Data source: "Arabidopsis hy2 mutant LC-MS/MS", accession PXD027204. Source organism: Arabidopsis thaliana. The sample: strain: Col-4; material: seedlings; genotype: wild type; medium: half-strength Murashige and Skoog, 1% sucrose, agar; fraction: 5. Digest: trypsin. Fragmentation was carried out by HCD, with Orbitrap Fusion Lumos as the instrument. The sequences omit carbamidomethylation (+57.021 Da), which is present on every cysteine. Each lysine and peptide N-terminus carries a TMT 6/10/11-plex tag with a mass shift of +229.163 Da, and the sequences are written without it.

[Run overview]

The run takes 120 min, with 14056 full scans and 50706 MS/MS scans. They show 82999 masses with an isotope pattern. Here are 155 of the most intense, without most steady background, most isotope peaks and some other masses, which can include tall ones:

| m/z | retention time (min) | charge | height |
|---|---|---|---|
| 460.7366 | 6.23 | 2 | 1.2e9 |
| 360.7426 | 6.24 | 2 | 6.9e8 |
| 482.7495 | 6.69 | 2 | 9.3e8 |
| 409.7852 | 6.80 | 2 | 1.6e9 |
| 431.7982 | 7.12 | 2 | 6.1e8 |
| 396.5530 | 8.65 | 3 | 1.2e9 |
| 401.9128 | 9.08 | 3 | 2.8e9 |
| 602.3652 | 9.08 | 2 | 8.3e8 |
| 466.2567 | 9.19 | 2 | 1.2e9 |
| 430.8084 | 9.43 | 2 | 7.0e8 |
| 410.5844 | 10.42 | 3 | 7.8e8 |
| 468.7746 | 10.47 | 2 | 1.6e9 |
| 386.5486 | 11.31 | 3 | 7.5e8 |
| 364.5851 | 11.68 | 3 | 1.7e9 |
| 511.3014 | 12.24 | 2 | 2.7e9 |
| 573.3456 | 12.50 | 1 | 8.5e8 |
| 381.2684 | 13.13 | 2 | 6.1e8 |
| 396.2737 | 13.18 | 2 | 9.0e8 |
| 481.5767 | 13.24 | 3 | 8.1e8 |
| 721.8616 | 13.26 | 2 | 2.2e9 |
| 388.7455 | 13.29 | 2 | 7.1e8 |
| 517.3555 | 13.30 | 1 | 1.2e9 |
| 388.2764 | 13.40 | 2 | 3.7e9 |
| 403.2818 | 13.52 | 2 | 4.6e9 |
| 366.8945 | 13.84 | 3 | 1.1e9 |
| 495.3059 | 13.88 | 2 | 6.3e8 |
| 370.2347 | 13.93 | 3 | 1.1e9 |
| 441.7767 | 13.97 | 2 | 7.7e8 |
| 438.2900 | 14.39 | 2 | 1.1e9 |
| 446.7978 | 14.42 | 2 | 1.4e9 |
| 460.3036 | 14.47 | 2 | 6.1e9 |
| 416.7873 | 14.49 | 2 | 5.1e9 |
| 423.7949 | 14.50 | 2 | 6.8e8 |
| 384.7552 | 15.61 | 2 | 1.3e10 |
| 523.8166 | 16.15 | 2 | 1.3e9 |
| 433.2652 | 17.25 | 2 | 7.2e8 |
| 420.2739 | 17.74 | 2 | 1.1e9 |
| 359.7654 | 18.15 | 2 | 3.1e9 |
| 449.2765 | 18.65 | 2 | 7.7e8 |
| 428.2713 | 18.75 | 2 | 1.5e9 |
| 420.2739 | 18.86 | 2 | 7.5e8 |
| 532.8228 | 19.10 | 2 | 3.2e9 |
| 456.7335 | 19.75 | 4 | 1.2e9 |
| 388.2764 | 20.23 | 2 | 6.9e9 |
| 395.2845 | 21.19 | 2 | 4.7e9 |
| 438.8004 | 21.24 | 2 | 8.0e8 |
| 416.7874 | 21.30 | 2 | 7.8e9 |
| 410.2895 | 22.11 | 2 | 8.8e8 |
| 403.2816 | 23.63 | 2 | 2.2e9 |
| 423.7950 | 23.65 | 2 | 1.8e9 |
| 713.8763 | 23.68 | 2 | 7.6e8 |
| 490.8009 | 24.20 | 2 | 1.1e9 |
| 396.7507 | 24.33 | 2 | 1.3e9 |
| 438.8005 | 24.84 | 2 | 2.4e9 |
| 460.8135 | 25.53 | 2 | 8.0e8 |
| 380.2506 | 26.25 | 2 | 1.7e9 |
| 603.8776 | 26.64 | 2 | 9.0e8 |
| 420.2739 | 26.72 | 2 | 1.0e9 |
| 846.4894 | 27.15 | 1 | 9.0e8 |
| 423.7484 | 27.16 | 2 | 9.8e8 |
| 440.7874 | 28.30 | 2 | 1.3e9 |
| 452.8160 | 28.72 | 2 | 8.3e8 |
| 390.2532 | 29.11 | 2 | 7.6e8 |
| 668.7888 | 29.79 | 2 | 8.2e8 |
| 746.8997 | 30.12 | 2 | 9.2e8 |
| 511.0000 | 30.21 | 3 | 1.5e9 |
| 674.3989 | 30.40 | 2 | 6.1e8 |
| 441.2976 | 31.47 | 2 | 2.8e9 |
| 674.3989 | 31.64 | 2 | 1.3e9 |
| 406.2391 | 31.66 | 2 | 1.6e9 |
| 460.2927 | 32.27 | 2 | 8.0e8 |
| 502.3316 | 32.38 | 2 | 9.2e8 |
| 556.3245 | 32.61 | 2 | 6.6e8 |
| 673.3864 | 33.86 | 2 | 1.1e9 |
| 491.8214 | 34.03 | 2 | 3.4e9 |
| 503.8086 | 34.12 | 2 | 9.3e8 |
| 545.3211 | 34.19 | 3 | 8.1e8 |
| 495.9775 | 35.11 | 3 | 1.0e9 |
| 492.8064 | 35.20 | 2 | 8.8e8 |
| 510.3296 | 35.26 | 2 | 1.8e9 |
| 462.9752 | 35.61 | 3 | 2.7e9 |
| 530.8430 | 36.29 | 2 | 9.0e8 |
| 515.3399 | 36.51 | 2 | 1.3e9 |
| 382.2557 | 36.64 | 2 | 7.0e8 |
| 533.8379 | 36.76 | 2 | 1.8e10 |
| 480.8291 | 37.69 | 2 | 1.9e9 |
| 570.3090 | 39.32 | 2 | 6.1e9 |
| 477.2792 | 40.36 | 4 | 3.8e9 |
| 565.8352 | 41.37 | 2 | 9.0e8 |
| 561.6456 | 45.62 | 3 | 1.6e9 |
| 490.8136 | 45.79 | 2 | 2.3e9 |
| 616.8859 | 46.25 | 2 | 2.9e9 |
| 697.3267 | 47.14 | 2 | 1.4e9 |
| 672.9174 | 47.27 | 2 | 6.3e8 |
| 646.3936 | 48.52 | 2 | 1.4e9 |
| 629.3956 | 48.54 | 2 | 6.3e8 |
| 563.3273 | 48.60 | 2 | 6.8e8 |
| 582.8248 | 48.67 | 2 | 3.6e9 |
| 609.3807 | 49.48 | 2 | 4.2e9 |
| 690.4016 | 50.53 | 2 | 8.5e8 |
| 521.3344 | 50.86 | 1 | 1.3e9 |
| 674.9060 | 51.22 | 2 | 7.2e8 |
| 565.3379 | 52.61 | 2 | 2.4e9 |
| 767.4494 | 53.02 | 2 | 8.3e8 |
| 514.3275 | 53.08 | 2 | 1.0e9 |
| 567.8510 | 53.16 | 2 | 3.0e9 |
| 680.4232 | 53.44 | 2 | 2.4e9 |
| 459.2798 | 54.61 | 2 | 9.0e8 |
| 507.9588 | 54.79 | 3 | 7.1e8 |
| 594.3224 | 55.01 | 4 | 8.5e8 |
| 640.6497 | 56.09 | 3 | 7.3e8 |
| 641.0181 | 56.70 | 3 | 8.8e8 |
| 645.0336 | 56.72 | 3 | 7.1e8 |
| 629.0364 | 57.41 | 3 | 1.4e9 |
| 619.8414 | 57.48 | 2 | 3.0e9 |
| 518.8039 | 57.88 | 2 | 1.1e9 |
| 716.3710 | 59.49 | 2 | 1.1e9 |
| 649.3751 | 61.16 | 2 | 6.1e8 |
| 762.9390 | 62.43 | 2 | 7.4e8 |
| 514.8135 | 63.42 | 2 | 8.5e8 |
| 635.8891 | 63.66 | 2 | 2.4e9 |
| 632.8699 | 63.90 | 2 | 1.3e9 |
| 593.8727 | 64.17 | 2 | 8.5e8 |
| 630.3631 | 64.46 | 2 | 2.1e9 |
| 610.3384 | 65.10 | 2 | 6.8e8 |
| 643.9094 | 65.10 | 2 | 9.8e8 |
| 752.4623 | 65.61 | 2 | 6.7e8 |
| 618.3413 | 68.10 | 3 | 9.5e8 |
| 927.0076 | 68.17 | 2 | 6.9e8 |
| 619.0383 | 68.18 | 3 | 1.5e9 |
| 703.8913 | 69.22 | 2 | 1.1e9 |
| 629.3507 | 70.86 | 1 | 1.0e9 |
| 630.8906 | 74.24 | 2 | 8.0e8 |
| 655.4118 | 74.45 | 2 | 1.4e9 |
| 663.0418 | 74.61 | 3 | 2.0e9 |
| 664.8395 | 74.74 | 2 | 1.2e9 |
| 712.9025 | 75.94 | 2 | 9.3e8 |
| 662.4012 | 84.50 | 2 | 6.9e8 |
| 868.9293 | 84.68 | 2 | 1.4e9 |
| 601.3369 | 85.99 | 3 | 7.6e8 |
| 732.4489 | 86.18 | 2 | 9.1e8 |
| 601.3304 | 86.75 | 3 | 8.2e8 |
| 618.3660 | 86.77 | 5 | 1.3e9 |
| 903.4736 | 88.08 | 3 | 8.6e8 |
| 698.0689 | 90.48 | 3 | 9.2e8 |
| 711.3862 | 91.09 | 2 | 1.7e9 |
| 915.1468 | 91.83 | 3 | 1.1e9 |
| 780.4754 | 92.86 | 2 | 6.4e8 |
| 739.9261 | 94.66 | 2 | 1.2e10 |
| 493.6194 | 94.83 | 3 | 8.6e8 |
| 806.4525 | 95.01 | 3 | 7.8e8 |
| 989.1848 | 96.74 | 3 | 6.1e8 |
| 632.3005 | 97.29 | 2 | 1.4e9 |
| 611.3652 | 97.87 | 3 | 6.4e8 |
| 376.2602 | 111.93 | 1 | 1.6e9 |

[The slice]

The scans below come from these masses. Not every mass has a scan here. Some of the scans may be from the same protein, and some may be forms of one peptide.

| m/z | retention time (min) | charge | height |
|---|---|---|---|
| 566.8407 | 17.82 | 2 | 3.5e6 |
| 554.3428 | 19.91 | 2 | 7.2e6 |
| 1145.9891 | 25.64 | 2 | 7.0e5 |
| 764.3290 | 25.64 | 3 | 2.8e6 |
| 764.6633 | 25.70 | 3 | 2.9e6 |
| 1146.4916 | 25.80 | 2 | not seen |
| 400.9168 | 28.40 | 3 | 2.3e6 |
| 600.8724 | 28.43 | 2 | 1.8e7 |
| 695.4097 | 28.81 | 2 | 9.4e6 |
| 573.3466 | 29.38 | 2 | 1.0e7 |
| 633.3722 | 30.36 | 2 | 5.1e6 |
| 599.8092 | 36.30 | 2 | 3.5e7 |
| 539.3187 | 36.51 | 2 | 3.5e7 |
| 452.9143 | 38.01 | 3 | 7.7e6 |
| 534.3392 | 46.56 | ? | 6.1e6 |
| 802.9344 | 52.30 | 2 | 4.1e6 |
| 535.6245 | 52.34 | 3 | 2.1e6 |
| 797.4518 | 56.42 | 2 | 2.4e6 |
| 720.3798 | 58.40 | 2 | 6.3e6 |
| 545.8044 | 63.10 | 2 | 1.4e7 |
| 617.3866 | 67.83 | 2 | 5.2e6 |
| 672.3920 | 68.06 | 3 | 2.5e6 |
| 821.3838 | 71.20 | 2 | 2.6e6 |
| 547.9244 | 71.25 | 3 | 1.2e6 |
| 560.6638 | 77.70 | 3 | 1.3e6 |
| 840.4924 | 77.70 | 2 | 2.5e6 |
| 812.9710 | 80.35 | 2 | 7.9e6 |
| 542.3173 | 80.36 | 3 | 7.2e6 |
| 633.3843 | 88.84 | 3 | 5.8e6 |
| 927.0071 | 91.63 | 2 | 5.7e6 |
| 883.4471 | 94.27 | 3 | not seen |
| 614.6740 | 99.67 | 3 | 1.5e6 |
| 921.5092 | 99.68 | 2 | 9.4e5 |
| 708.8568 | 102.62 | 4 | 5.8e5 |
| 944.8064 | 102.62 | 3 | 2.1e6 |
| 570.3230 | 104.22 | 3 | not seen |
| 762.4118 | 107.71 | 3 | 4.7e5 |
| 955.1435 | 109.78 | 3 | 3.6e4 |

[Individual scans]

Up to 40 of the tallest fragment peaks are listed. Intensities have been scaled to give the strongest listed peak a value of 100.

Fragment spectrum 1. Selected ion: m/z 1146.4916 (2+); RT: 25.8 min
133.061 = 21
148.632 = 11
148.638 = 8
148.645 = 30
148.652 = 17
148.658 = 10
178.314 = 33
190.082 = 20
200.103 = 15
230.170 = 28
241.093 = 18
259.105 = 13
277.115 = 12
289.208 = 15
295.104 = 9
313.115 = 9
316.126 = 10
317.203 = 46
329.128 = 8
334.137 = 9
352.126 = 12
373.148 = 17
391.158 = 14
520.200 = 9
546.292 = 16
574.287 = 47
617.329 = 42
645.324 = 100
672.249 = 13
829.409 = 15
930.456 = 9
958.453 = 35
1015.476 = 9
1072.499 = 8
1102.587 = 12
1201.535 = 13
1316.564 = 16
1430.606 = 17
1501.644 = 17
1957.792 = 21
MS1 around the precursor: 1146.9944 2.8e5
Putative IDs:
- SPCAPSEGGEDGGAAQAEGGSGN selected as M+1, 0.99
Fragment assignments: 133.061 [y1], 190.082 [y2], 200.103 [internal AQ], 230.170 [intact tag], 259.105 [y3-H2O], 277.115 [y3], 289.208 [a1], 316.126 [y4-H2O], 317.203 [b1], 329.128 [internal PCA], 334.137 [y4], 373.148 [y5-H2O], 391.158 [y5], 520.200 [y6], 546.292 [a3], 574.287 [b3], 617.329 [a4], 645.324 [b4], 829.409 [b6], 930.456 [a7], 958.453 [b7], 1015.476 [b8], 1072.499 [b9], 1201.535 [b10], 1316.564 [b11], 1430.606 [b13], 1501.644 [b14]

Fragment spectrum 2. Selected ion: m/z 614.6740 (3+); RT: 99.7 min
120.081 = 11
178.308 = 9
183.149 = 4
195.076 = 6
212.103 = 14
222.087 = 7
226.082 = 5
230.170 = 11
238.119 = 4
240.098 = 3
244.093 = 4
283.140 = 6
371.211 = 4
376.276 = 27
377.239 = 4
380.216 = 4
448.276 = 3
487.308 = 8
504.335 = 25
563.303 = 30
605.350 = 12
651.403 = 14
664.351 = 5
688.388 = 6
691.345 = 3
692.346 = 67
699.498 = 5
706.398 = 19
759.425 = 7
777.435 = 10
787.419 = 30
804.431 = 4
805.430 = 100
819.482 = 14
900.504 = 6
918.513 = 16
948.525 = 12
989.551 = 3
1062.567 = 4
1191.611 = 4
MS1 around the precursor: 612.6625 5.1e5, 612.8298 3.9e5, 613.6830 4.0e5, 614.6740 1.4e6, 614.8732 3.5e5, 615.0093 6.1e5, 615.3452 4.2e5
Putative IDs:
- IFDTLENEFQK, 0.99
Fragment assignments: 120.081 [F immonium], 230.170 [intact tag], 376.276 [y1], 487.308 [y2-NH3], 504.335 [y2], 605.350 [b3], 651.403 [y3], 688.388 [b4-H2O], 706.398 [b4], 819.482 [b5], 948.525 [b6], 1062.567 [b7], 1191.611 [b8]

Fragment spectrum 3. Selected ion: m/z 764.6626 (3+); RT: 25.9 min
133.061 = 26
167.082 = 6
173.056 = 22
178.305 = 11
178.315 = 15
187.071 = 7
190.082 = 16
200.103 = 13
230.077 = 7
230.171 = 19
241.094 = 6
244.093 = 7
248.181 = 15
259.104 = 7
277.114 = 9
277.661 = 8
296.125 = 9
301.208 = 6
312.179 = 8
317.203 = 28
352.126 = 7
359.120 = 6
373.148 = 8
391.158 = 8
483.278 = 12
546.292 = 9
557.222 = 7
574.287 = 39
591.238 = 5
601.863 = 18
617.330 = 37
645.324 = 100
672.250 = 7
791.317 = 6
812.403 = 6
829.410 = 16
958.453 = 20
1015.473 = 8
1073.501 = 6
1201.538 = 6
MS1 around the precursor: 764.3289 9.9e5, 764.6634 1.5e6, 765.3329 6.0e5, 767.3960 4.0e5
Putative IDs:
- SPCAPSEGGEDGGAAQAEGGSGN selected as M+1, 0.98
Fragment assignments: 133.061 [y1], 173.056 [y2-NH3], 187.071 [internal EG], 190.082 [y2], 200.103 [internal AQ], 230.077 [internal DGG], 230.171 [intact tag], 244.093 [internal EGG], 259.104 [y3-H2O], 277.114 [y3], 317.203 [b1], 359.120 [internal GGED], 373.148 [y5-H2O], 391.158 [y5], 546.292 [a3], 557.222 [internal PSEGGE], 574.287 [b3], 591.238 [y7], 617.330 [a4], 645.324 [b4], 829.410 [b6], 958.453 [b7], 1015.473 [b8], 1201.538 [b10]

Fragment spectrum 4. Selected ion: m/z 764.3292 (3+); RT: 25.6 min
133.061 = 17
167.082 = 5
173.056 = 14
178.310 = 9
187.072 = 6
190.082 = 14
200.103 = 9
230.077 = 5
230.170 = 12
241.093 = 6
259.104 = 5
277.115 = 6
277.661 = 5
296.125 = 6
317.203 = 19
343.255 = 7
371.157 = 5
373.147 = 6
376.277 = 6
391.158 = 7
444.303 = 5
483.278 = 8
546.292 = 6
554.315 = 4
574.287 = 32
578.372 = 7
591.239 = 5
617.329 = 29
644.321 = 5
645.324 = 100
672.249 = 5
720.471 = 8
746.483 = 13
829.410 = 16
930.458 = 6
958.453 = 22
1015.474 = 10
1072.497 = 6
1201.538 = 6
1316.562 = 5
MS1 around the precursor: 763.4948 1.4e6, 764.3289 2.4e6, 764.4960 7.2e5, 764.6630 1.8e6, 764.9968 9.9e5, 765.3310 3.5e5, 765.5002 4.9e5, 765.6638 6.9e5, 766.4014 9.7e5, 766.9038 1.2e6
Putative IDs:
- SPCAPSEGGEDGGAAQAEGGSGN, 0.99
Fragment assignments: 133.061 [y1], 173.056 [y2-NH3], 187.072 [internal EG], 190.082 [y2], 200.103 [internal AQ], 230.077 [internal DGG], 230.170 [intact tag], 259.104 [y3-H2O], 277.115 [y3], 317.203 [b1], 371.157 [internal PSEG], 373.147 [y5-H2O], 391.158 [y5], 546.292 [a3], 574.287 [b3], 591.239 [y7], 617.329 [a4], 645.324 [b4], 829.410 [b6], 930.458 [a7], 958.453 [b7], 1015.474 [b8], 1072.497 [b9], 1201.538 [b10], 1316.562 [b11]

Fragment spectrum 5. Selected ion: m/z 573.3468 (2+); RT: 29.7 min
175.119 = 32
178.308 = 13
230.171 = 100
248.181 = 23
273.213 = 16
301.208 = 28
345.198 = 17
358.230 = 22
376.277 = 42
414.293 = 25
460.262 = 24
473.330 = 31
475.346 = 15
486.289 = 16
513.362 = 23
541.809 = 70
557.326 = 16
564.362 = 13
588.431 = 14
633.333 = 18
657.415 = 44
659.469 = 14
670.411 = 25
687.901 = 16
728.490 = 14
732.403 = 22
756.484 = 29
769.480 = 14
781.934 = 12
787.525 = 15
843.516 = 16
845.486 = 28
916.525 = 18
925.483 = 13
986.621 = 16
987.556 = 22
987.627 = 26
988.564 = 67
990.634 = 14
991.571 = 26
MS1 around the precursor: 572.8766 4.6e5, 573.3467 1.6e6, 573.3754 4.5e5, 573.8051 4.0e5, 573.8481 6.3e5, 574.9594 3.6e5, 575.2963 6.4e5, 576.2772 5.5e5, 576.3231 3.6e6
Putative IDs:
- ALVSGVSQR, 0.99
Fragment assignments: 175.119 [y1], 230.171 [intact tag], 273.213 [a1], 301.208 [b1], 414.293 [b2], 513.362 [b3], 633.333 [y6], 657.415 [b5], 728.490 [a6], 732.403 [y7], 756.484 [b6], 843.516 [b7], 845.486 [y8]

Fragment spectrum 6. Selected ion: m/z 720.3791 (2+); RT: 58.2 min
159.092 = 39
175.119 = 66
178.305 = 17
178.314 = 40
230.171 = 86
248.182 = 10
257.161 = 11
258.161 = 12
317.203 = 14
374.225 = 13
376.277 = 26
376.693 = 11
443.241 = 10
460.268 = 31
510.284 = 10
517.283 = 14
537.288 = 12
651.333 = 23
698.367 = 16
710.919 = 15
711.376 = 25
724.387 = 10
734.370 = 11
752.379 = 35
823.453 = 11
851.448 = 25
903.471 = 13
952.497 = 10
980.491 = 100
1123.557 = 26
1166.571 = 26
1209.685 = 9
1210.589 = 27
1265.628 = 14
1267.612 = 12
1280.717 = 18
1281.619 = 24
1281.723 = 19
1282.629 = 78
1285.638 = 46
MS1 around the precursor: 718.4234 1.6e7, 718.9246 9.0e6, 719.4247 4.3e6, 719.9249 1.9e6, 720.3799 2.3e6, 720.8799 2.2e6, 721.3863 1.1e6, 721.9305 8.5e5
Putative IDs:
- SGYNTVEWVR, 0.99
Fragment assignments: 159.092 [W immonium], 175.119 [y1], 230.171 [intact tag], 257.161 [y2-NH3], 317.203 [b1], 374.225 [b2], 443.241 [y3-NH3], 460.268 [y3], 537.288 [b3], 651.333 [b4], 711.376 [p-H2O 2+], 724.387 [a5], 734.370 [b5-H2O], 752.379 [b5], 823.453 [a6], 851.448 [b6], 903.471 [y7], 952.497 [a7], 980.491 [b7], 1123.557 [y9], 1166.571 [b8], 1265.628 [b9]

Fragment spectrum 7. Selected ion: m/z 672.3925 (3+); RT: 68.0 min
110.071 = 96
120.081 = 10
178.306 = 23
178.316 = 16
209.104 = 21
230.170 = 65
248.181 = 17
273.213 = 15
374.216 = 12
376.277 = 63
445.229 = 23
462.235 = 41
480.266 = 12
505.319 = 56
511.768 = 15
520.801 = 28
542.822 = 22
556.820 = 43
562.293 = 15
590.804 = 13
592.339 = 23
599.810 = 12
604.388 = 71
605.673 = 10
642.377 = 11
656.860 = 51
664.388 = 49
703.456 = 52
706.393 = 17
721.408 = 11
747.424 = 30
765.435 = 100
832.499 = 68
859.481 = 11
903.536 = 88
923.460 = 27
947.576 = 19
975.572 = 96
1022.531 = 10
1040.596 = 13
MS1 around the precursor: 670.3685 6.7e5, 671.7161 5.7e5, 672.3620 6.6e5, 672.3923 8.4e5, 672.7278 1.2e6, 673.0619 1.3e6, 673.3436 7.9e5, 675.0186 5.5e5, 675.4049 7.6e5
Putative IDs:
- SYLATPLHAEVVEK, 0.99
Fragment assignments: 110.071 [H immonium], 209.104 [internal HA], 230.170 [intact tag], 376.277 [y1], 480.266 [b2], 505.319 [y2], 520.801 [y7 2+], 556.820 [b8 2+], 592.339 [b9 2+], 604.388 [y3], 656.860 [b10 2+], 664.388 [b4], 703.456 [y4], 706.393 [b11 2+], 747.424 [b5-H2O], 765.435 [b5], 832.499 [y5], 903.536 [y6], 947.576 [a7], 975.572 [b7], 1040.596 [y7]

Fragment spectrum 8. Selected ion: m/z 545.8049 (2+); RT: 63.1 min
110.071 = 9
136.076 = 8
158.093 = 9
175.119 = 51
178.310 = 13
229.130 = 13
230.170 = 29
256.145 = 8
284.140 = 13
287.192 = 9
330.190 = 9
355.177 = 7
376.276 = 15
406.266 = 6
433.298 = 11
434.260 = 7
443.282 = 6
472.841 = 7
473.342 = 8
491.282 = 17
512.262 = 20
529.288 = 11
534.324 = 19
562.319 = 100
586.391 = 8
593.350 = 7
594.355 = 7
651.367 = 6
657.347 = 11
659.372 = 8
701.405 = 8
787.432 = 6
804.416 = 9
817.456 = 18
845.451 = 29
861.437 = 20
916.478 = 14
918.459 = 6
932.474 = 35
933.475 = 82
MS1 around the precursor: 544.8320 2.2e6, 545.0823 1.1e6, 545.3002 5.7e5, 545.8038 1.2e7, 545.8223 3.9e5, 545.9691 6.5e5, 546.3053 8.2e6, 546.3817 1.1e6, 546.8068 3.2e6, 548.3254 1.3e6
Putative IDs:
- GFGAPWAR, 0.99
Fragment assignments: 158.093 [y1-NH3], 175.119 [y1], 229.130 [y2-NH3], 230.170 [intact tag], 256.145 [internal PW-CO], 284.140 [internal PW], 287.192 [b1], 355.177 [internal APW], 406.266 [a2], 434.260 [b2], 491.282 [b3], 512.262 [y4-NH3], 529.288 [y4], 534.324 [a4], 562.319 [b4], 657.347 [y6], 659.372 [b5], 804.416 [y7], 817.456 [a6], 845.451 [b6]

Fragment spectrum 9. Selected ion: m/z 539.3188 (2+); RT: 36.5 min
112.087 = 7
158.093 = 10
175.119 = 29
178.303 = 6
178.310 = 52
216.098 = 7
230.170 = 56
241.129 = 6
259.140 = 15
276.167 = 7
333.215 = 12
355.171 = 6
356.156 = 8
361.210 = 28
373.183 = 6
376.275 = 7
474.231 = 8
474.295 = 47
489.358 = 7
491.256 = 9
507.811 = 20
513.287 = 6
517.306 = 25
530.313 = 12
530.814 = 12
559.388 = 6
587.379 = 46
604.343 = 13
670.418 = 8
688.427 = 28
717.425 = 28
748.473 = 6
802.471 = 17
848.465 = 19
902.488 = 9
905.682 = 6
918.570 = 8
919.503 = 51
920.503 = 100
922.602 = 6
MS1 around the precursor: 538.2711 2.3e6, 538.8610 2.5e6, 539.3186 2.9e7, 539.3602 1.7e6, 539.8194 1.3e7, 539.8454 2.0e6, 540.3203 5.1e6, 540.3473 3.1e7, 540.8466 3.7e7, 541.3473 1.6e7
Putative IDs:
- MLITNTR, 0.99
Fragment assignments: 112.087 [R-NH3 immonium], 158.093 [y1-NH3], 175.119 [y1], 216.098 [internal TN], 230.170 [intact tag], 259.140 [y2-NH3], 276.167 [y2], 333.215 [a1], 361.210 [b1], 373.183 [y3-NH3], 474.231 [y4-NH3], 474.295 [b2], 491.256 [y4], 530.313 [p-H2O 2+], 530.814 [p-H2O 2+ isotope], 559.388 [a3], 587.379 [b3], 604.343 [y5], 670.418 [b4-H2O], 688.427 [b4], 717.425 [y6], 802.471 [b5]

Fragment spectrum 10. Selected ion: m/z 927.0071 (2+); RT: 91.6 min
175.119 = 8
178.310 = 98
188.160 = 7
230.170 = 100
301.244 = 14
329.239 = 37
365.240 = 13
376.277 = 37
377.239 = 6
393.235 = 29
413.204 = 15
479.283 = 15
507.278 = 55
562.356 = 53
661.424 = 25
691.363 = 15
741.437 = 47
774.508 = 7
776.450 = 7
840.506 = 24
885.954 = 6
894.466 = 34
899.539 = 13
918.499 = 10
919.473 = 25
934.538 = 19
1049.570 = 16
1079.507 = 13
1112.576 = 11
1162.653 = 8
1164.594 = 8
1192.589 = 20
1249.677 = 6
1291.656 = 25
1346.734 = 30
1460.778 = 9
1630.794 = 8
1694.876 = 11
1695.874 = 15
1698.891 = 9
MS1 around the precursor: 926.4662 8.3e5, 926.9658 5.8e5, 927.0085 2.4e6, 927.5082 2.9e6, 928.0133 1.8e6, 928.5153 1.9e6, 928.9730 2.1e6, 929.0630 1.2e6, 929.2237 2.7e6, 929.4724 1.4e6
Putative IDs:
- YNPSIDCLVWK, 0.99
Fragment assignments: 230.170 [intact tag], 365.240 [a1], 376.277 [y1], 393.235 [b1], 413.204 [internal PSID], 479.283 [a2], 507.278 [b2], 562.356 [y2], 661.424 [y3], 691.363 [b4], 774.508 [y4], 918.499 [p-NH3 2+], 919.473 [b6], 934.538 [y5], 1049.570 [y6], 1079.507 [b7], 1162.653 [y7], 1164.594 [a8], 1192.589 [b8], 1249.677 [y8], 1291.656 [b9], 1346.734 [y9], 1460.778 [y10]

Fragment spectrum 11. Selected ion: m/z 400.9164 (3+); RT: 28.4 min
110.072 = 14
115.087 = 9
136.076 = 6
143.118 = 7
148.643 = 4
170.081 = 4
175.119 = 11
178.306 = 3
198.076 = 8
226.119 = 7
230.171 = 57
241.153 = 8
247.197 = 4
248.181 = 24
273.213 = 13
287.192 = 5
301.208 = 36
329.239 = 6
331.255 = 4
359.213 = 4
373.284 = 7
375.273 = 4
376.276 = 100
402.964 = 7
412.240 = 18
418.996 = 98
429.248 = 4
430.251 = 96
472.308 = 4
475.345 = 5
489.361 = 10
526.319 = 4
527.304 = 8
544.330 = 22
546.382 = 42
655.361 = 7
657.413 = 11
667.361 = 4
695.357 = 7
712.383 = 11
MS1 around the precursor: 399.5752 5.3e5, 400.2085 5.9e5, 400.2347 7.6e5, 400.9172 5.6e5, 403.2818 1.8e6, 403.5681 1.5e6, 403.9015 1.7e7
Putative IDs:
- AEPQGIK, 0.99
Fragment assignments: 226.119 [internal PQ], 230.171 [intact tag], 273.213 [a1], 301.208 [b1], 376.276 [y1], 412.240 [b2-H2O], 430.251 [b2], 489.361 [y2], 527.304 [b3], 546.382 [y3], 655.361 [b4], 657.413 [y4-NH3], 695.357 [b5-NH3], 712.383 [b5]

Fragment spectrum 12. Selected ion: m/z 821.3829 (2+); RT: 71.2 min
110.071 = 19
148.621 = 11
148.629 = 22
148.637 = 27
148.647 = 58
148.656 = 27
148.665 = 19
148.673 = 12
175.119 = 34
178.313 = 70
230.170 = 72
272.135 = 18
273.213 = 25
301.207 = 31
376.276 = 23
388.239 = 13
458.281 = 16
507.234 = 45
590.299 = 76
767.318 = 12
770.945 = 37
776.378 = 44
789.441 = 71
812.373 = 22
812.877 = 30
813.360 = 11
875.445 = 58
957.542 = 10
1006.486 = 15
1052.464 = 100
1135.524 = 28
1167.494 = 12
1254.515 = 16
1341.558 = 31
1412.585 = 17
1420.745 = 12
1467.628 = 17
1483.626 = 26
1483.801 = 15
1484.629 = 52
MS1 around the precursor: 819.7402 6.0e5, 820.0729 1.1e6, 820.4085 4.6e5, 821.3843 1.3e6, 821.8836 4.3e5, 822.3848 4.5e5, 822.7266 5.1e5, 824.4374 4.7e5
Putative IDs:
- ASSDWVMESMNR, 0.99
Fragment assignments: 175.119 [y1], 230.170 [intact tag], 272.135 [y2-NH3], 273.213 [a1], 301.207 [b1], 388.239 [b2], 507.234 [y4], 590.299 [b4], 767.318 [y6], 776.378 [b5], 812.373 [p-H2O 2+], 812.877 [p-H2O 2+ isotope], 875.445 [b6], 1006.486 [b7], 1052.464 [y8], 1135.524 [b8], 1167.494 [y9], 1254.515 [y10], 1341.558 [y11]

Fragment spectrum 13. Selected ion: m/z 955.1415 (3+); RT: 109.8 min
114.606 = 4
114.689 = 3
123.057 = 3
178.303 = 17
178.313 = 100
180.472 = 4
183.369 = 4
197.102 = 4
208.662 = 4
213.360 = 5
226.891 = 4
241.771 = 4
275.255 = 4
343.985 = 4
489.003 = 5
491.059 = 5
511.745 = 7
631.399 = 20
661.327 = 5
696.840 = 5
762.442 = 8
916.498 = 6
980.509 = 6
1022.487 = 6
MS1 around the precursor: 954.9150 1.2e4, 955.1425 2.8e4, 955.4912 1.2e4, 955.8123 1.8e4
Putative IDs:
- ACDAFVELADASGYALAM[Oxidation]MPSAK, 0.55
Fragment assignments: 631.399 [y4], 762.442 [y5], 980.509 [y7], 1022.487 [b7]

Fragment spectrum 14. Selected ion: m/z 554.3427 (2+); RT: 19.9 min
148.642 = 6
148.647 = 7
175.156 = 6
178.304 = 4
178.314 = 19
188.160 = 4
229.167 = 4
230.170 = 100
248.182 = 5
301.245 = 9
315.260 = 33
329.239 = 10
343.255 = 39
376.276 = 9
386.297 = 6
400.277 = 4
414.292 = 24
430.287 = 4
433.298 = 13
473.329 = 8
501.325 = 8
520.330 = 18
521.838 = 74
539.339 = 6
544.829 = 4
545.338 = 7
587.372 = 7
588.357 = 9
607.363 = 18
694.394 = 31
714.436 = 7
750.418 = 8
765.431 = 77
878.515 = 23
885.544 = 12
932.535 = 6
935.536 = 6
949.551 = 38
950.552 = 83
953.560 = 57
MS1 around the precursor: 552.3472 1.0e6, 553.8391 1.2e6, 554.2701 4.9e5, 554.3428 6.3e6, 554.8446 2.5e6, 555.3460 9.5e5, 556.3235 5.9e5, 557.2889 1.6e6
Putative IDs:
- LASGSSK, 0.50
Fragment assignments: 230.170 [intact tag], 315.260 [a1], 343.255 [b1], 376.276 [y1], 386.297 [a2], 414.292 [b2], 473.329 [a3], 501.325 [b3], 545.338 [p-H2O 2+], 607.363 [y4], 694.394 [y5], 765.431 [y6]

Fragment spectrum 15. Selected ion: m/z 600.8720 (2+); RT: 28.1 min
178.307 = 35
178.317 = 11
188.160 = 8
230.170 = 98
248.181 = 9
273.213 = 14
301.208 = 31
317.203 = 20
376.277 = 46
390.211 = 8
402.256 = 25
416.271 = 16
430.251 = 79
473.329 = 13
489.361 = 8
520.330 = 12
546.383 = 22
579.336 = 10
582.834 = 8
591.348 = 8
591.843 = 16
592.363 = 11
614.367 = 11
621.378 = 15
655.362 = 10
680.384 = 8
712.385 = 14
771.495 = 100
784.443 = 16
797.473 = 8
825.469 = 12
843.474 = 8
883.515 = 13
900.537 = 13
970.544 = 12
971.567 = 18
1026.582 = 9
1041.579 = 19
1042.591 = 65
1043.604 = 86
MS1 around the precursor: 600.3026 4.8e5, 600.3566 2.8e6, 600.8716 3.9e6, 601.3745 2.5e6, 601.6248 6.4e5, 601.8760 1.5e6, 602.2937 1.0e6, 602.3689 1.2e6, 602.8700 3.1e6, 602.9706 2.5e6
The same neutral mass as scan 11, in a different charge state and at about the same time. The peaks in common include that scan's b1, b2, b4, b5, y1, y2 and y3.
Putative IDs:
- AEPQGIK, 0.99
Fragment assignments: 230.170 [intact tag], 273.213 [a1], 301.208 [b1], 376.277 [y1], 402.256 [a2], 430.251 [b2], 489.361 [y2], 546.383 [y3], 592.363 [p-NH3 2+], 655.362 [b4], 712.385 [b5], 771.495 [y5], 797.473 [a6], 825.469 [b6], 883.515 [y6-NH3], 900.537 [y6]

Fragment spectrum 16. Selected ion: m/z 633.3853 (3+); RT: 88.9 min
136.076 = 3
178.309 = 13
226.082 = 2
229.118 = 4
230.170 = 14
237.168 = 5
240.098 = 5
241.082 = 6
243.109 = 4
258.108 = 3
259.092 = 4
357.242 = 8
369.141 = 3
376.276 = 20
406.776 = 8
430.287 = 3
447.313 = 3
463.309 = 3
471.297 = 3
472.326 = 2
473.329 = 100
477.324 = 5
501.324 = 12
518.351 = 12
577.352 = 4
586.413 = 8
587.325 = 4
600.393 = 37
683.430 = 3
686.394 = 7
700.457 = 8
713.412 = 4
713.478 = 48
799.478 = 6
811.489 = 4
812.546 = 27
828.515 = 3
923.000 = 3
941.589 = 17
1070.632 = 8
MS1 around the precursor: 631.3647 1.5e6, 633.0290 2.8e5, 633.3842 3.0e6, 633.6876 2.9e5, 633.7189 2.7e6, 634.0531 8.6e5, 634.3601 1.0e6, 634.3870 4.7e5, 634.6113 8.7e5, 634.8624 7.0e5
Putative IDs:
- SIAVLVEEQNLPK, 0.99
Fragment assignments: 229.118 [internal VE], 230.170 [intact tag], 237.168 [y2 2+], 240.098 [internal EQ-H2O], 241.082 [internal EE-H2O], 243.109 [internal QN], 258.108 [internal EQ], 259.092 [internal EE], 376.276 [y1], 430.287 [b2], 473.329 [y2], 501.324 [b3], 586.413 [y3], 600.393 [b4], 683.430 [y4-NH3], 700.457 [y4], 713.478 [b5], 811.489 [y5-NH3], 812.546 [b6], 828.515 [y5], 941.589 [b7], 1070.632 [b8]

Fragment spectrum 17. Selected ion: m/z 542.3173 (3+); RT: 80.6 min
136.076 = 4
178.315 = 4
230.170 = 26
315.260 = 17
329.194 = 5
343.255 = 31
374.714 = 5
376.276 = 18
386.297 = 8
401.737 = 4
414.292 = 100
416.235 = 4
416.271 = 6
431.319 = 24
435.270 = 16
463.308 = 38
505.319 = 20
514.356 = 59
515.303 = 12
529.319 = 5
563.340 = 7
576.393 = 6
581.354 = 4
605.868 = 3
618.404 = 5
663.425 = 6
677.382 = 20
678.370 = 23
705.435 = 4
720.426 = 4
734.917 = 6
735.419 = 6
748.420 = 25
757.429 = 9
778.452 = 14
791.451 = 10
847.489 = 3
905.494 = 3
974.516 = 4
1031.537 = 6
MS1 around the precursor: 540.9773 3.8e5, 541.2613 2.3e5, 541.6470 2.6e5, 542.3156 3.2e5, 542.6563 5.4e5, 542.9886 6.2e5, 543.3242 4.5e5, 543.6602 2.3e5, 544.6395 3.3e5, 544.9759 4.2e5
Putative IDs:
- SVFNAVDSISK, 0.99
Fragment assignments: 230.170 [intact tag], 376.276 [y1], 416.271 [b2], 463.308 [y2], 563.340 [b3], 576.393 [y3], 663.425 [y4], 677.382 [b4], 720.426 [a5], 748.420 [b5], 778.452 [y5], 847.489 [b6], 1031.537 [b8-H2O]

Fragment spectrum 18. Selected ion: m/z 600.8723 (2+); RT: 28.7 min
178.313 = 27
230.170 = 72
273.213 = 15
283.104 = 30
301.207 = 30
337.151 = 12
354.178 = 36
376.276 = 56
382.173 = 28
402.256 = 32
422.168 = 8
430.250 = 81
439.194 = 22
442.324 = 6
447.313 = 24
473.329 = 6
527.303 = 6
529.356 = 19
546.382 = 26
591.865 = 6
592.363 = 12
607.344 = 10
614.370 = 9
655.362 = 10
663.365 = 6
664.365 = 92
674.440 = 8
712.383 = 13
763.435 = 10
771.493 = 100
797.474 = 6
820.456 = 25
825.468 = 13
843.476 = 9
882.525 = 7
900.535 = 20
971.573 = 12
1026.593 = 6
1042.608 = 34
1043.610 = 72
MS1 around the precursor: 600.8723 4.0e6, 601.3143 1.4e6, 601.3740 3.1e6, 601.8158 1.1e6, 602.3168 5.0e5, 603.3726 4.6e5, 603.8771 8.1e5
Same precursor as scan 15. The peaks in common include that scan's b2, b4, b5, b6, y1, y3, y5 and y6.
Putative IDs:
- AEPQGIK, 0.99
Fragment assignments: 230.170 [intact tag], 273.213 [a1], 301.207 [b1], 376.276 [y1], 402.256 [a2], 430.250 [b2], 527.303 [b3], 529.356 [y3-NH3], 546.382 [y3], 591.865 [p-H2O 2+], 592.363 [p-NH3 2+], 655.362 [b4], 674.440 [y4], 712.383 [b5], 771.493 [y5], 797.474 [a6], 825.468 [b6], 882.525 [y6-H2O], 900.535 [y6]

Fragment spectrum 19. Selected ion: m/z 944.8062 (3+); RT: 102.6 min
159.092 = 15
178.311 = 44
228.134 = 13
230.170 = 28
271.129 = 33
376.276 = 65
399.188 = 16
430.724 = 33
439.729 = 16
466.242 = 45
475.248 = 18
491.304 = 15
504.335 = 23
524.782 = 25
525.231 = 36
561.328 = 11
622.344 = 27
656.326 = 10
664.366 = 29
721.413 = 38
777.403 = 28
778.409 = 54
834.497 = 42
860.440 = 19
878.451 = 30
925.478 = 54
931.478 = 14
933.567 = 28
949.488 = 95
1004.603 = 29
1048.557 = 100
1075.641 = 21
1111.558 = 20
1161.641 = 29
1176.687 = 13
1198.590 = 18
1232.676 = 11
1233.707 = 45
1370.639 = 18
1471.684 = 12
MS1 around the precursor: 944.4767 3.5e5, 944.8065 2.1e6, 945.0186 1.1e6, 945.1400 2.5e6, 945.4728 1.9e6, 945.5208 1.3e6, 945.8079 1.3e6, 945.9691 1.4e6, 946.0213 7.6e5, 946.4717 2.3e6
Putative IDs:
- MLSSETAVIAETGDSWFNCQK, 0.99
Fragment assignments: 159.092 [W immonium], 230.170 [intact tag], 376.276 [y1], 504.335 [y2], 561.328 [b3], 664.366 [y3], 777.403 [b5], 778.409 [y4], 860.440 [b6-H2O], 878.451 [b6], 925.478 [y5], 931.478 [b7-H2O], 949.488 [b7], 1048.557 [b8], 1111.558 [y6], 1161.641 [b9], 1198.590 [y7], 1232.676 [b10], 1370.639 [y9], 1471.684 [y10]

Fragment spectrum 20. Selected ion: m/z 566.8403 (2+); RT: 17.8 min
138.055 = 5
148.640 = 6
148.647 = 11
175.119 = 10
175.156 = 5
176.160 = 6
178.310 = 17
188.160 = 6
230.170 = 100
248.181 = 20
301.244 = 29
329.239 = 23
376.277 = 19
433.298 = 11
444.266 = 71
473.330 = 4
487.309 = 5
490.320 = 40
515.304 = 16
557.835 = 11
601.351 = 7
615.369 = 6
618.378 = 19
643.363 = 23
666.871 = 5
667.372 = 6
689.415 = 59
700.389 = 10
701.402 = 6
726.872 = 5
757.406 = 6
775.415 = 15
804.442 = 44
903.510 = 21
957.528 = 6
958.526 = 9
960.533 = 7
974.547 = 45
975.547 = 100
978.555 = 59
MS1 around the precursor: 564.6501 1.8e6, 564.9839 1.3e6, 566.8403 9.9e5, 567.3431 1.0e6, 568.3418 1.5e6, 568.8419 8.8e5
Putative IDs:
- VDAQGGK, 0.99
Fragment assignments: 230.170 [intact tag], 301.244 [a1], 329.239 [b1], 376.277 [y1], 433.298 [y2], 444.266 [b2], 487.309 [a3], 490.320 [y3], 515.304 [b3], 557.835 [p-H2O 2+], 601.351 [y4-NH3], 615.369 [a4], 618.378 [y4], 643.363 [b4], 689.415 [y5], 700.389 [b5], 757.406 [b6], 804.442 [y6]

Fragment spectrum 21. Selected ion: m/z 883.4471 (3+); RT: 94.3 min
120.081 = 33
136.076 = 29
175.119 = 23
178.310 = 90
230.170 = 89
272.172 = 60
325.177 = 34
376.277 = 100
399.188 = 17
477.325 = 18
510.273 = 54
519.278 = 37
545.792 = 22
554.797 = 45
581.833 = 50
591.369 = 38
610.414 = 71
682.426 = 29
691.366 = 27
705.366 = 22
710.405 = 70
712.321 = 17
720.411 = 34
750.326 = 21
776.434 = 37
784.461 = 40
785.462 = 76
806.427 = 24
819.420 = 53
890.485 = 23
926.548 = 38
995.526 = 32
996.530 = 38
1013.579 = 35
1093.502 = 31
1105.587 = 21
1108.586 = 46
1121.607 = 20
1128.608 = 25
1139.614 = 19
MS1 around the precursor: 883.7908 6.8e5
Putative IDs:
- EFNSVGDDFNSLSSSIEGGTK, 0.80
Fragment assignments: 120.081 [F immonium], 230.170 [intact tag], 376.277 [y1], 477.325 [y2], 591.369 [y4], 720.411 [y5], 806.427 [b5], 1093.502 [b8]

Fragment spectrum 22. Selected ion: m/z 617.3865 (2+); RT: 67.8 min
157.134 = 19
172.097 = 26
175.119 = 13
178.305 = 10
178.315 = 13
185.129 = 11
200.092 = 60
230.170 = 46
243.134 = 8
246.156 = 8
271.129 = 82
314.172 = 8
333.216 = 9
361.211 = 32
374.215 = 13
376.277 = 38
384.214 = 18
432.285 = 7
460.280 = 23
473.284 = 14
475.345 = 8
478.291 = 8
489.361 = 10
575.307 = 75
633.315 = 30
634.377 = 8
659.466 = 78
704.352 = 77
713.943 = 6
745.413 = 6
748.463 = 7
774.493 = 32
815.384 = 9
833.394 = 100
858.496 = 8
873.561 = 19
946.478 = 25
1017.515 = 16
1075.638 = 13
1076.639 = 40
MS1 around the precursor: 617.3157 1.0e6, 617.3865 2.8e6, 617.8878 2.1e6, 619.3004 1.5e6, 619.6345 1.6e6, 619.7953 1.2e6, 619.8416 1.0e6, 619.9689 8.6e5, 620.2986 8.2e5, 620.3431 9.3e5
Putative IDs:
- MVDGLLK, 0.40
- VMDGLLK, 0.25
- MVVDALK, 0.05
Fragment assignments (first sequence): 230.170 [intact tag], 333.216 [a1], 361.211 [b1], 376.277 [y1], 432.285 [a2], 460.280 [b2], 489.361 [y2], 575.307 [b3], 659.466 [y4], 745.413 [b5], 774.493 [y5], 858.496 [b6], 873.561 [y6]

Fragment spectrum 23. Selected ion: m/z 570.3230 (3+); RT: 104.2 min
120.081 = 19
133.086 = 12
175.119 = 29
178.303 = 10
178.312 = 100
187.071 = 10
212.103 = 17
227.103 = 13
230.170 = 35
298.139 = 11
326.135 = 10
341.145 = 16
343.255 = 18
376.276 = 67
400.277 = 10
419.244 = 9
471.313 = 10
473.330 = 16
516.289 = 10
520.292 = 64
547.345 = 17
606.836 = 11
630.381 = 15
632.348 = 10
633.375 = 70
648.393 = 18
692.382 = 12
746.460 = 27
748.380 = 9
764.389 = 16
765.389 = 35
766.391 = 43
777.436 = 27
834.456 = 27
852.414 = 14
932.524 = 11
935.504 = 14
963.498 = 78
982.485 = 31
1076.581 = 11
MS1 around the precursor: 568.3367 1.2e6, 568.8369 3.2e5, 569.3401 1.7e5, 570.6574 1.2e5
Putative IDs:
- IFGTEGEIITMLR, 0.98
Fragment assignments: 120.081 [F immonium], 175.119 [y1], 187.071 [internal EG], 230.170 [intact tag], 343.255 [b1], 419.244 [y3], 520.292 [y4], 547.345 [b3], 630.381 [b4-H2O], 633.375 [y5], 648.393 [b4], 746.460 [y6], 777.436 [b5], 834.456 [b6], 932.524 [y8], 935.504 [a7], 963.498 [b7], 1076.581 [b8]

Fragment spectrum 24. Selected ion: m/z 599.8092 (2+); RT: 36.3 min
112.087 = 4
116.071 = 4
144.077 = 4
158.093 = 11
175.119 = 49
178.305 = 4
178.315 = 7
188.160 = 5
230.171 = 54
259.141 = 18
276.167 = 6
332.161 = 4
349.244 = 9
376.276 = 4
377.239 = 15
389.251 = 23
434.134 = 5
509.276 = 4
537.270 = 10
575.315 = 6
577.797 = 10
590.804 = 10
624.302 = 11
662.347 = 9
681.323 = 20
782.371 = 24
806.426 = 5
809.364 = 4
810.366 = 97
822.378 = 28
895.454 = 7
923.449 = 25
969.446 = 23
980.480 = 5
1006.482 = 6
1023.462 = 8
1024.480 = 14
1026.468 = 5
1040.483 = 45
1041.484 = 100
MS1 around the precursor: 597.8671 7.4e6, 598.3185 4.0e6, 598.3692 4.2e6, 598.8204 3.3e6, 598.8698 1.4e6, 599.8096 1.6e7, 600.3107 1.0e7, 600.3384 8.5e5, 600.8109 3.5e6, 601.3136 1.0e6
Putative IDs:
- FCSGEITR, 0.99
Fragment assignments: 112.087 [R-NH3 immonium], 158.093 [y1-NH3], 175.119 [y1], 230.171 [intact tag], 259.141 [y2-NH3], 276.167 [y2], 349.244 [a1], 377.239 [b1], 389.251 [y3], 434.134 [internal CSGE], 509.276 [a2], 537.270 [b2], 575.315 [y5], 590.804 [p-H2O 2+], 624.302 [b3], 662.347 [y6], 681.323 [b4], 782.371 [a5], 810.366 [b5], 822.378 [y7], 895.454 [a6], 923.449 [b6], 1006.482 [b7-H2O]

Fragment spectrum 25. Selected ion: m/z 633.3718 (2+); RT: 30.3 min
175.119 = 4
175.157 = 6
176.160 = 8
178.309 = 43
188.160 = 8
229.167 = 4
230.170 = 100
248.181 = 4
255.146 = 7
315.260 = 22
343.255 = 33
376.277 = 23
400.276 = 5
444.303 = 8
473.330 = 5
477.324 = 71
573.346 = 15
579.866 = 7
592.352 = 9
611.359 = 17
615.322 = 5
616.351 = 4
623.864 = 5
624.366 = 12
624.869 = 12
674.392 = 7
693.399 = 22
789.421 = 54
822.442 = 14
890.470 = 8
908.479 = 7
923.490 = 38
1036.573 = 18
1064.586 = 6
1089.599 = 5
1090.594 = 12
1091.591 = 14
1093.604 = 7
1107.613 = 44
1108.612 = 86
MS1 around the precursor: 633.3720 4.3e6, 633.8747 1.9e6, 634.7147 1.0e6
Putative IDs:
- LTETDTK, 0.99
Fragment assignments: 230.170 [intact tag], 315.260 [a1], 343.255 [b1], 376.277 [y1], 444.303 [b2], 477.324 [y2], 573.346 [b3], 592.352 [y3], 624.366 [p-H2O 2+], 624.869 [p-H2O 2+ isotope], 674.392 [b4], 693.399 [y4], 789.421 [b5], 822.442 [y5], 890.470 [b6], 923.490 [y6]

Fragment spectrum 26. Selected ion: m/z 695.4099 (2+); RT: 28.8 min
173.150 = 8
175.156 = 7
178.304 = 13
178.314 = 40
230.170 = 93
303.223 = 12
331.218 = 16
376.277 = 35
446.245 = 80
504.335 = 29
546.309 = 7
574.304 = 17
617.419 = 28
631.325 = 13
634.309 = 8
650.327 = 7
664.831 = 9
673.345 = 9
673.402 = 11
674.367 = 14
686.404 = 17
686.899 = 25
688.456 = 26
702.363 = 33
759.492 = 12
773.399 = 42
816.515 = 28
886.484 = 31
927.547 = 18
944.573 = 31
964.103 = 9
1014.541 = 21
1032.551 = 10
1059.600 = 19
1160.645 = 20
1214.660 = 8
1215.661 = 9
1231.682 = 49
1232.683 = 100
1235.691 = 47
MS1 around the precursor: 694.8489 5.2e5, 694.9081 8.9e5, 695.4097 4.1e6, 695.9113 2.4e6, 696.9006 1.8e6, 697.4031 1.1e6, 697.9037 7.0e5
Putative IDs:
- TDQGAALQK, 0.99
Fragment assignments: 230.170 [intact tag], 303.223 [a1], 331.218 [b1], 376.277 [y1], 446.245 [b2], 504.335 [y2], 546.309 [a3], 574.304 [b3], 617.419 [y3], 631.325 [b4], 674.367 [a5], 686.404 [p-H2O 2+], 686.899 [p-NH3 2+], 688.456 [y4], 702.363 [b5], 759.492 [y5], 773.399 [b6], 816.515 [y6], 886.484 [b7], 927.547 [y7-NH3], 944.573 [y7], 1014.541 [b8], 1059.600 [y8]

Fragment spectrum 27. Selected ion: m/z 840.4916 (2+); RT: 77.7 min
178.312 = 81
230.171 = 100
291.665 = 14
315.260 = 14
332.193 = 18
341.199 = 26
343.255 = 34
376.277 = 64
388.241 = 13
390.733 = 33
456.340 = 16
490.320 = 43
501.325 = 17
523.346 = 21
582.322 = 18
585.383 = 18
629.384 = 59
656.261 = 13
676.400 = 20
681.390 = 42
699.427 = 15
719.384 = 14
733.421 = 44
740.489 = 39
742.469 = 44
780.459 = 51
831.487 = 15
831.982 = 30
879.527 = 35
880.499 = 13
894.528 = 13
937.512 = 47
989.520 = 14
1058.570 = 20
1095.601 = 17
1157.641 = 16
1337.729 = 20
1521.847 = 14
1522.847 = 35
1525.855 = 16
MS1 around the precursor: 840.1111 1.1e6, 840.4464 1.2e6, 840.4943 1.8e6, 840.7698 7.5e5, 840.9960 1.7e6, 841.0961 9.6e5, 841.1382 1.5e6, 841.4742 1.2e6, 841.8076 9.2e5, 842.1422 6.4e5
Putative IDs:
- LLENSSANVFK, 0.99
Fragment assignments: 230.171 [intact tag], 315.260 [a1], 343.255 [b1], 376.277 [y1], 456.340 [b2], 523.346 [y2], 585.383 [b3], 699.427 [b4], 831.487 [p-H2O 2+], 831.982 [p-NH3 2+], 894.528 [y6], 1058.570 [b8], 1095.601 [y8], 1157.641 [b9], 1337.729 [y10]
Another precursor seems to contribute: NHTVVVSDDGQSLGFGWNK/3 at m/z 840.11, with 490.320 [y2], 582.322 [b3], 676.400 [y3], 681.390 [b4], 733.421 [y4], 780.459 [b5], 879.527 [b6], 937.512 [y6]

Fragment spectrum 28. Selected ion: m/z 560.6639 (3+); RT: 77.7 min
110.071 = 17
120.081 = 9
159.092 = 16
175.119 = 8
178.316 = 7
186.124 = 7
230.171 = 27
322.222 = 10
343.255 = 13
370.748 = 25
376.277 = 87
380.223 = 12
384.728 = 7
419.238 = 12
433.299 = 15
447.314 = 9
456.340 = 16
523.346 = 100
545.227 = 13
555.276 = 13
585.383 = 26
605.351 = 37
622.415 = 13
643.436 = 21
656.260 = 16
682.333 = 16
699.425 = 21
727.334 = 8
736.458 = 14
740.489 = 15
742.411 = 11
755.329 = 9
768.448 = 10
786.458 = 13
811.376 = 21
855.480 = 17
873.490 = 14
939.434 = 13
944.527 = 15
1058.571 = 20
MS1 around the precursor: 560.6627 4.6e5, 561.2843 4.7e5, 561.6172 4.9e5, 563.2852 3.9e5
The same neutral mass as scan 27, at another charge and at about the same time. The peaks in common include that scan's b1, b2, b3, b4, b8, y1 and y2.
Putative IDs:
- LLENSSANVFK, 0.99
Fragment assignments: 120.081 [F immonium], 230.171 [intact tag], 343.255 [b1], 376.277 [y1], 456.340 [b2], 523.346 [y2], 585.383 [b3], 622.415 [y3], 699.425 [b4], 736.458 [y4], 768.448 [b5-H2O], 786.458 [b5], 855.480 [b6-H2O], 873.490 [b6], 944.527 [b7], 1058.571 [b8]
Another precursor seems to contribute: IFDHQESSFWR/3 at m/z 560.95, with 175.119 [y1], 605.351 [b3], 682.333 [y5], 742.411 [b4], 811.376 [y6], 939.434 [y7]

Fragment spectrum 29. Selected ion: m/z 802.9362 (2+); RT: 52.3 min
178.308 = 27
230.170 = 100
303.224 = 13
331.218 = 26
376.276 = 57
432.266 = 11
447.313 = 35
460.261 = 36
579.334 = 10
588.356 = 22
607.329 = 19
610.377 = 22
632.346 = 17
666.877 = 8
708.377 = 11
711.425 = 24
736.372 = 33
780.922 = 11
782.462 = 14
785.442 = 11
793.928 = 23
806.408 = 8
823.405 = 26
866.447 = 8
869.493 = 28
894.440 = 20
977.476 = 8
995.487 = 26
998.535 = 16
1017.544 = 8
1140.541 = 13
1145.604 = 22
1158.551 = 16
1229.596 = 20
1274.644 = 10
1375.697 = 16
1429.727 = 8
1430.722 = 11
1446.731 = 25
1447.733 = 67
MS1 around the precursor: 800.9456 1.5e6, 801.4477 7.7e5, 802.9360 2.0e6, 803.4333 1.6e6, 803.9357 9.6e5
Putative IDs:
- TEFESATYAK, 0.99
Fragment assignments: 230.170 [intact tag], 303.224 [a1], 331.218 [b1], 376.276 [y1], 432.266 [a2], 447.313 [y2], 460.261 [b2], 579.334 [a3], 607.329 [b3], 610.377 [y3], 708.377 [a4], 711.425 [y4], 736.372 [b4], 782.462 [y5], 793.928 [p-H2O 2+], 823.405 [b5], 866.447 [a6], 869.493 [y6], 894.440 [b6], 977.476 [b7-H2O], 995.487 [b7], 998.535 [y7], 1140.541 [b8-H2O], 1145.604 [y8], 1158.551 [b8], 1229.596 [b9], 1274.644 [y9]

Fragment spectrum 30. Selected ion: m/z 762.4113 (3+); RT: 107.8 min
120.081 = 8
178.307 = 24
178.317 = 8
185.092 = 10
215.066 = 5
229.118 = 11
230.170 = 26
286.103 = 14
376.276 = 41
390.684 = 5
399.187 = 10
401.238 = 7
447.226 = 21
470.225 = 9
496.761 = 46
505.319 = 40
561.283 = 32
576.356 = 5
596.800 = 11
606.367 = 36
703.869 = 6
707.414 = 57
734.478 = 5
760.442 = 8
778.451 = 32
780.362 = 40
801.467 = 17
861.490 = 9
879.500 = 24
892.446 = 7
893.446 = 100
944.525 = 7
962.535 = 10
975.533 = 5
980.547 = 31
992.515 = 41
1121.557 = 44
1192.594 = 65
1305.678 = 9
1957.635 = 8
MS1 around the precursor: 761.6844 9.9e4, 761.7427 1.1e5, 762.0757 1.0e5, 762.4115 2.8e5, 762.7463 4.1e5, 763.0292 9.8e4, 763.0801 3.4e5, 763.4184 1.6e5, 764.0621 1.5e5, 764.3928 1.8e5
Putative IDs:
- YEEELVEAITTATTEK, 0.99
Fragment assignments: 229.118 [internal VE], 230.170 [intact tag], 376.276 [y1], 505.319 [y2], 606.367 [y3], 707.414 [y4], 760.442 [y5-H2O], 778.451 [y5], 780.362 [b4], 861.490 [y6-H2O], 879.500 [y6], 893.446 [b5], 962.535 [y7-H2O], 980.547 [y7], 992.515 [b6], 1121.557 [b7], 1192.594 [b8], 1305.678 [b9]

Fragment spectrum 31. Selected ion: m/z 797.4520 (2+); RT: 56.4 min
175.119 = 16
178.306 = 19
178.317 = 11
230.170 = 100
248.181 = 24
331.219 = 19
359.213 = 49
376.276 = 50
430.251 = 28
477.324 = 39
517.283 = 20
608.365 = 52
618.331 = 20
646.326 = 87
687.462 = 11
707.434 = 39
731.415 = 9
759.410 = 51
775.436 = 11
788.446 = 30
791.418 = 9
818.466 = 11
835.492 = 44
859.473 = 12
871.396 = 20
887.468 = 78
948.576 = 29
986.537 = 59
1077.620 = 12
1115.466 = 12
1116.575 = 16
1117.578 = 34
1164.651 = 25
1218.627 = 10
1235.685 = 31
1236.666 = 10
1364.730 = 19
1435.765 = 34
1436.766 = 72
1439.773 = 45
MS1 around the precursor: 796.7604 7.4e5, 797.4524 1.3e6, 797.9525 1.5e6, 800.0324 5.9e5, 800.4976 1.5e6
Putative IDs:
- EASEIQVMTK, 0.99
Fragment assignments: 230.170 [intact tag], 331.219 [a1], 359.213 [b1], 376.276 [y1], 430.251 [b2], 477.324 [y2], 517.283 [b3], 608.365 [y3], 618.331 [a4], 646.326 [b4], 707.434 [y4], 731.415 [a5], 759.410 [b5], 788.446 [p-H2O 2+], 818.466 [y5-NH3], 835.492 [y5], 859.473 [a6], 887.468 [b6], 948.576 [y6], 986.537 [b7], 1077.620 [y7], 1117.578 [b8], 1164.651 [y8], 1218.627 [b9], 1235.685 [y9]

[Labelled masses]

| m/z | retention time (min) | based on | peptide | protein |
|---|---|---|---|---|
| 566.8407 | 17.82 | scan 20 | VDAQGGK | JAL36 |
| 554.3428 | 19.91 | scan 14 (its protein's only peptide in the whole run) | LASGSSK (uncertain) | Transmembrane protein (A0A5S9YAS7), if the peptide is right (rests on one peptide) |
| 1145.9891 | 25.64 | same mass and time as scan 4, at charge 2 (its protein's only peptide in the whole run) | SPCAPSEGGEDGGAAQAEGGSGN | MHJ24.11 (rests on one peptide) |
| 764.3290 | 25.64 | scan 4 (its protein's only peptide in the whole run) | SPCAPSEGGEDGGAAQAEGGSGN | MHJ24.11 (rests on one peptide) |
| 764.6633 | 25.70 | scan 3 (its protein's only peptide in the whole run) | SPCAPSEGGEDGGAAQAEGGSGN selected as M+1 | MHJ24.11 (rests on one peptide) |
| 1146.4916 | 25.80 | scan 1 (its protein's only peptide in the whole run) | SPCAPSEGGEDGGAAQAEGGSGN selected as M+1 | MHJ24.11 (rests on one peptide) |
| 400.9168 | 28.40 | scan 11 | AEPQGIK | RABE1D (or a close relative) |
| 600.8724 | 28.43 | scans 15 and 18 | AEPQGIK | RABE1D (or a close relative) |
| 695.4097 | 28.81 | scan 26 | TDQGAALQK | PAL3 |
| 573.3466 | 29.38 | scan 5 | ALVSGVSQR | At5g27450 |
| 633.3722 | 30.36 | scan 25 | LTETDTK | RABE1D |
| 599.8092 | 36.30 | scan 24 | FCSGEITR | At5g27450 |
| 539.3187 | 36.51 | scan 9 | MLITNTR | At5g27450 |
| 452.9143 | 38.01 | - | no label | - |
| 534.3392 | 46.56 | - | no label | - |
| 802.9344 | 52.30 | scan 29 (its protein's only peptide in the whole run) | TEFESATYAK | XRCC4 (rests on one peptide) |
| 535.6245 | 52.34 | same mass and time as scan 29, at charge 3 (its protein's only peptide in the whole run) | TEFESATYAK | XRCC4 (rests on one peptide) |
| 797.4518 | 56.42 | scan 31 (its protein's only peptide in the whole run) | EASEIQVMTK | SFP1 (rests on one peptide) |
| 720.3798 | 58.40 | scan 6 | SGYNTVEWVR | AP2M |
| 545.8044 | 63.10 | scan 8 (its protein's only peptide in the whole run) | GFGAPWAR | At2g02160 (rests on one peptide) |
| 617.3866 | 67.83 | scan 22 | MVDGLLK (only a guess) | - |
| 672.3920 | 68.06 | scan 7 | SYLATPLHAEVVEK | MRF2 |
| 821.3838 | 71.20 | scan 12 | ASSDWVMESMNR | PAL3 |
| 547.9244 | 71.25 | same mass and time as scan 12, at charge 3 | ASSDWVMESMNR | PAL3 |
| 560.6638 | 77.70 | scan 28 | LLENSSANVFK | MRF2 |
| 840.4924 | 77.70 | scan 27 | LLENSSANVFK | MRF2 |
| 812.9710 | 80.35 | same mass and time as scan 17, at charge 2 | SVFNAVDSISK | At5g27450 |
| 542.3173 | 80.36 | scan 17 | SVFNAVDSISK | At5g27450 |
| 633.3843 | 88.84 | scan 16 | SIAVLVEEQNLPK | At5g27450 |
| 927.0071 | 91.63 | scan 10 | YNPSIDCLVWK | AP2M |
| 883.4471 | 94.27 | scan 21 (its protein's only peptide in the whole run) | EFNSVGDDFNSLSSSIEGGTK (uncertain) | hypothetical protein (A0A178UQN1), if the peptide is right (rests on one peptide) |
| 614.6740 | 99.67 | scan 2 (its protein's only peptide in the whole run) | IFDTLENEFQK | F14J16.8 (Q9LG29) (rests on one peptide) |
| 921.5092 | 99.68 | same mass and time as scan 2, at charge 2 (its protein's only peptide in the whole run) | IFDTLENEFQK | F14J16.8 (Q9LG29) (rests on one peptide) |
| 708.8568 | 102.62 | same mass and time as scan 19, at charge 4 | MLSSETAVIAETGDSWFNCQK | PDC1 (or a close relative) |
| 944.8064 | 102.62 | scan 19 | MLSSETAVIAETGDSWFNCQK | PDC1 (or a close relative) |
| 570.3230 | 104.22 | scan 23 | IFGTEGEIITMLR | JAL36 |
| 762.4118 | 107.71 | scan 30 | YEEELVEAITTATTEK | PDC1 |
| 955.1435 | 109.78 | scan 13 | ACDAFVELADASGYALAM[Oxidation]MPSAK (uncertain) | PDC1, if the peptide is right |

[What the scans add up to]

- Scans 5, 9, 16, 17 and 24: 5 peptides of Mevalonate kinase (At5g27450, P46086). These scans cover residues 95-107, 216-223, 232-238, 245-253 and 263-273 of its 378 residues.
- Scans 6 and 10: 2 peptides of AP-2 complex subunit mu (AP2M, O23140). These scans cover residues 349-359 and 417-426 of its 438 residues.
- Scans 7, 27 and 28: 2 peptides of MA3 DOMAIN-CONTAINING TRANSLATION REGULATORY FACTOR 2 (MRF2, O80548). These scans cover residues 229-242 and 381-391 of its 693 residues.
- Scans 11, 15, 18 and 25: 2 peptides of Ras-related protein RABE1d (RABE1D, Q9LZD4). These scans cover residues 181-194 of its 216 residues. 1 of the peptides could also come from a close relative.
- Scans 12 and 26: 2 peptides of Phenylalanine ammonia-lyase 3 (PAL3, P45725). These scans cover residues 78-89 and 108-116 of its 694 residues.
- Scans 19 and 30: 2 peptides of Pyruvate decarboxylase 1 (PDC1, O82647). These scans cover residues 421-441 and 554-569 of its 607 residues. 1 of the peptides could also come from a close relative. Scan 13 may belong here too.
- Scans 20 and 23: 2 peptides of Jacalin-related lectin 36 (JAL36, Q9LIF8). These scans cover residues 148-154 and 396-408 of its 460 residues.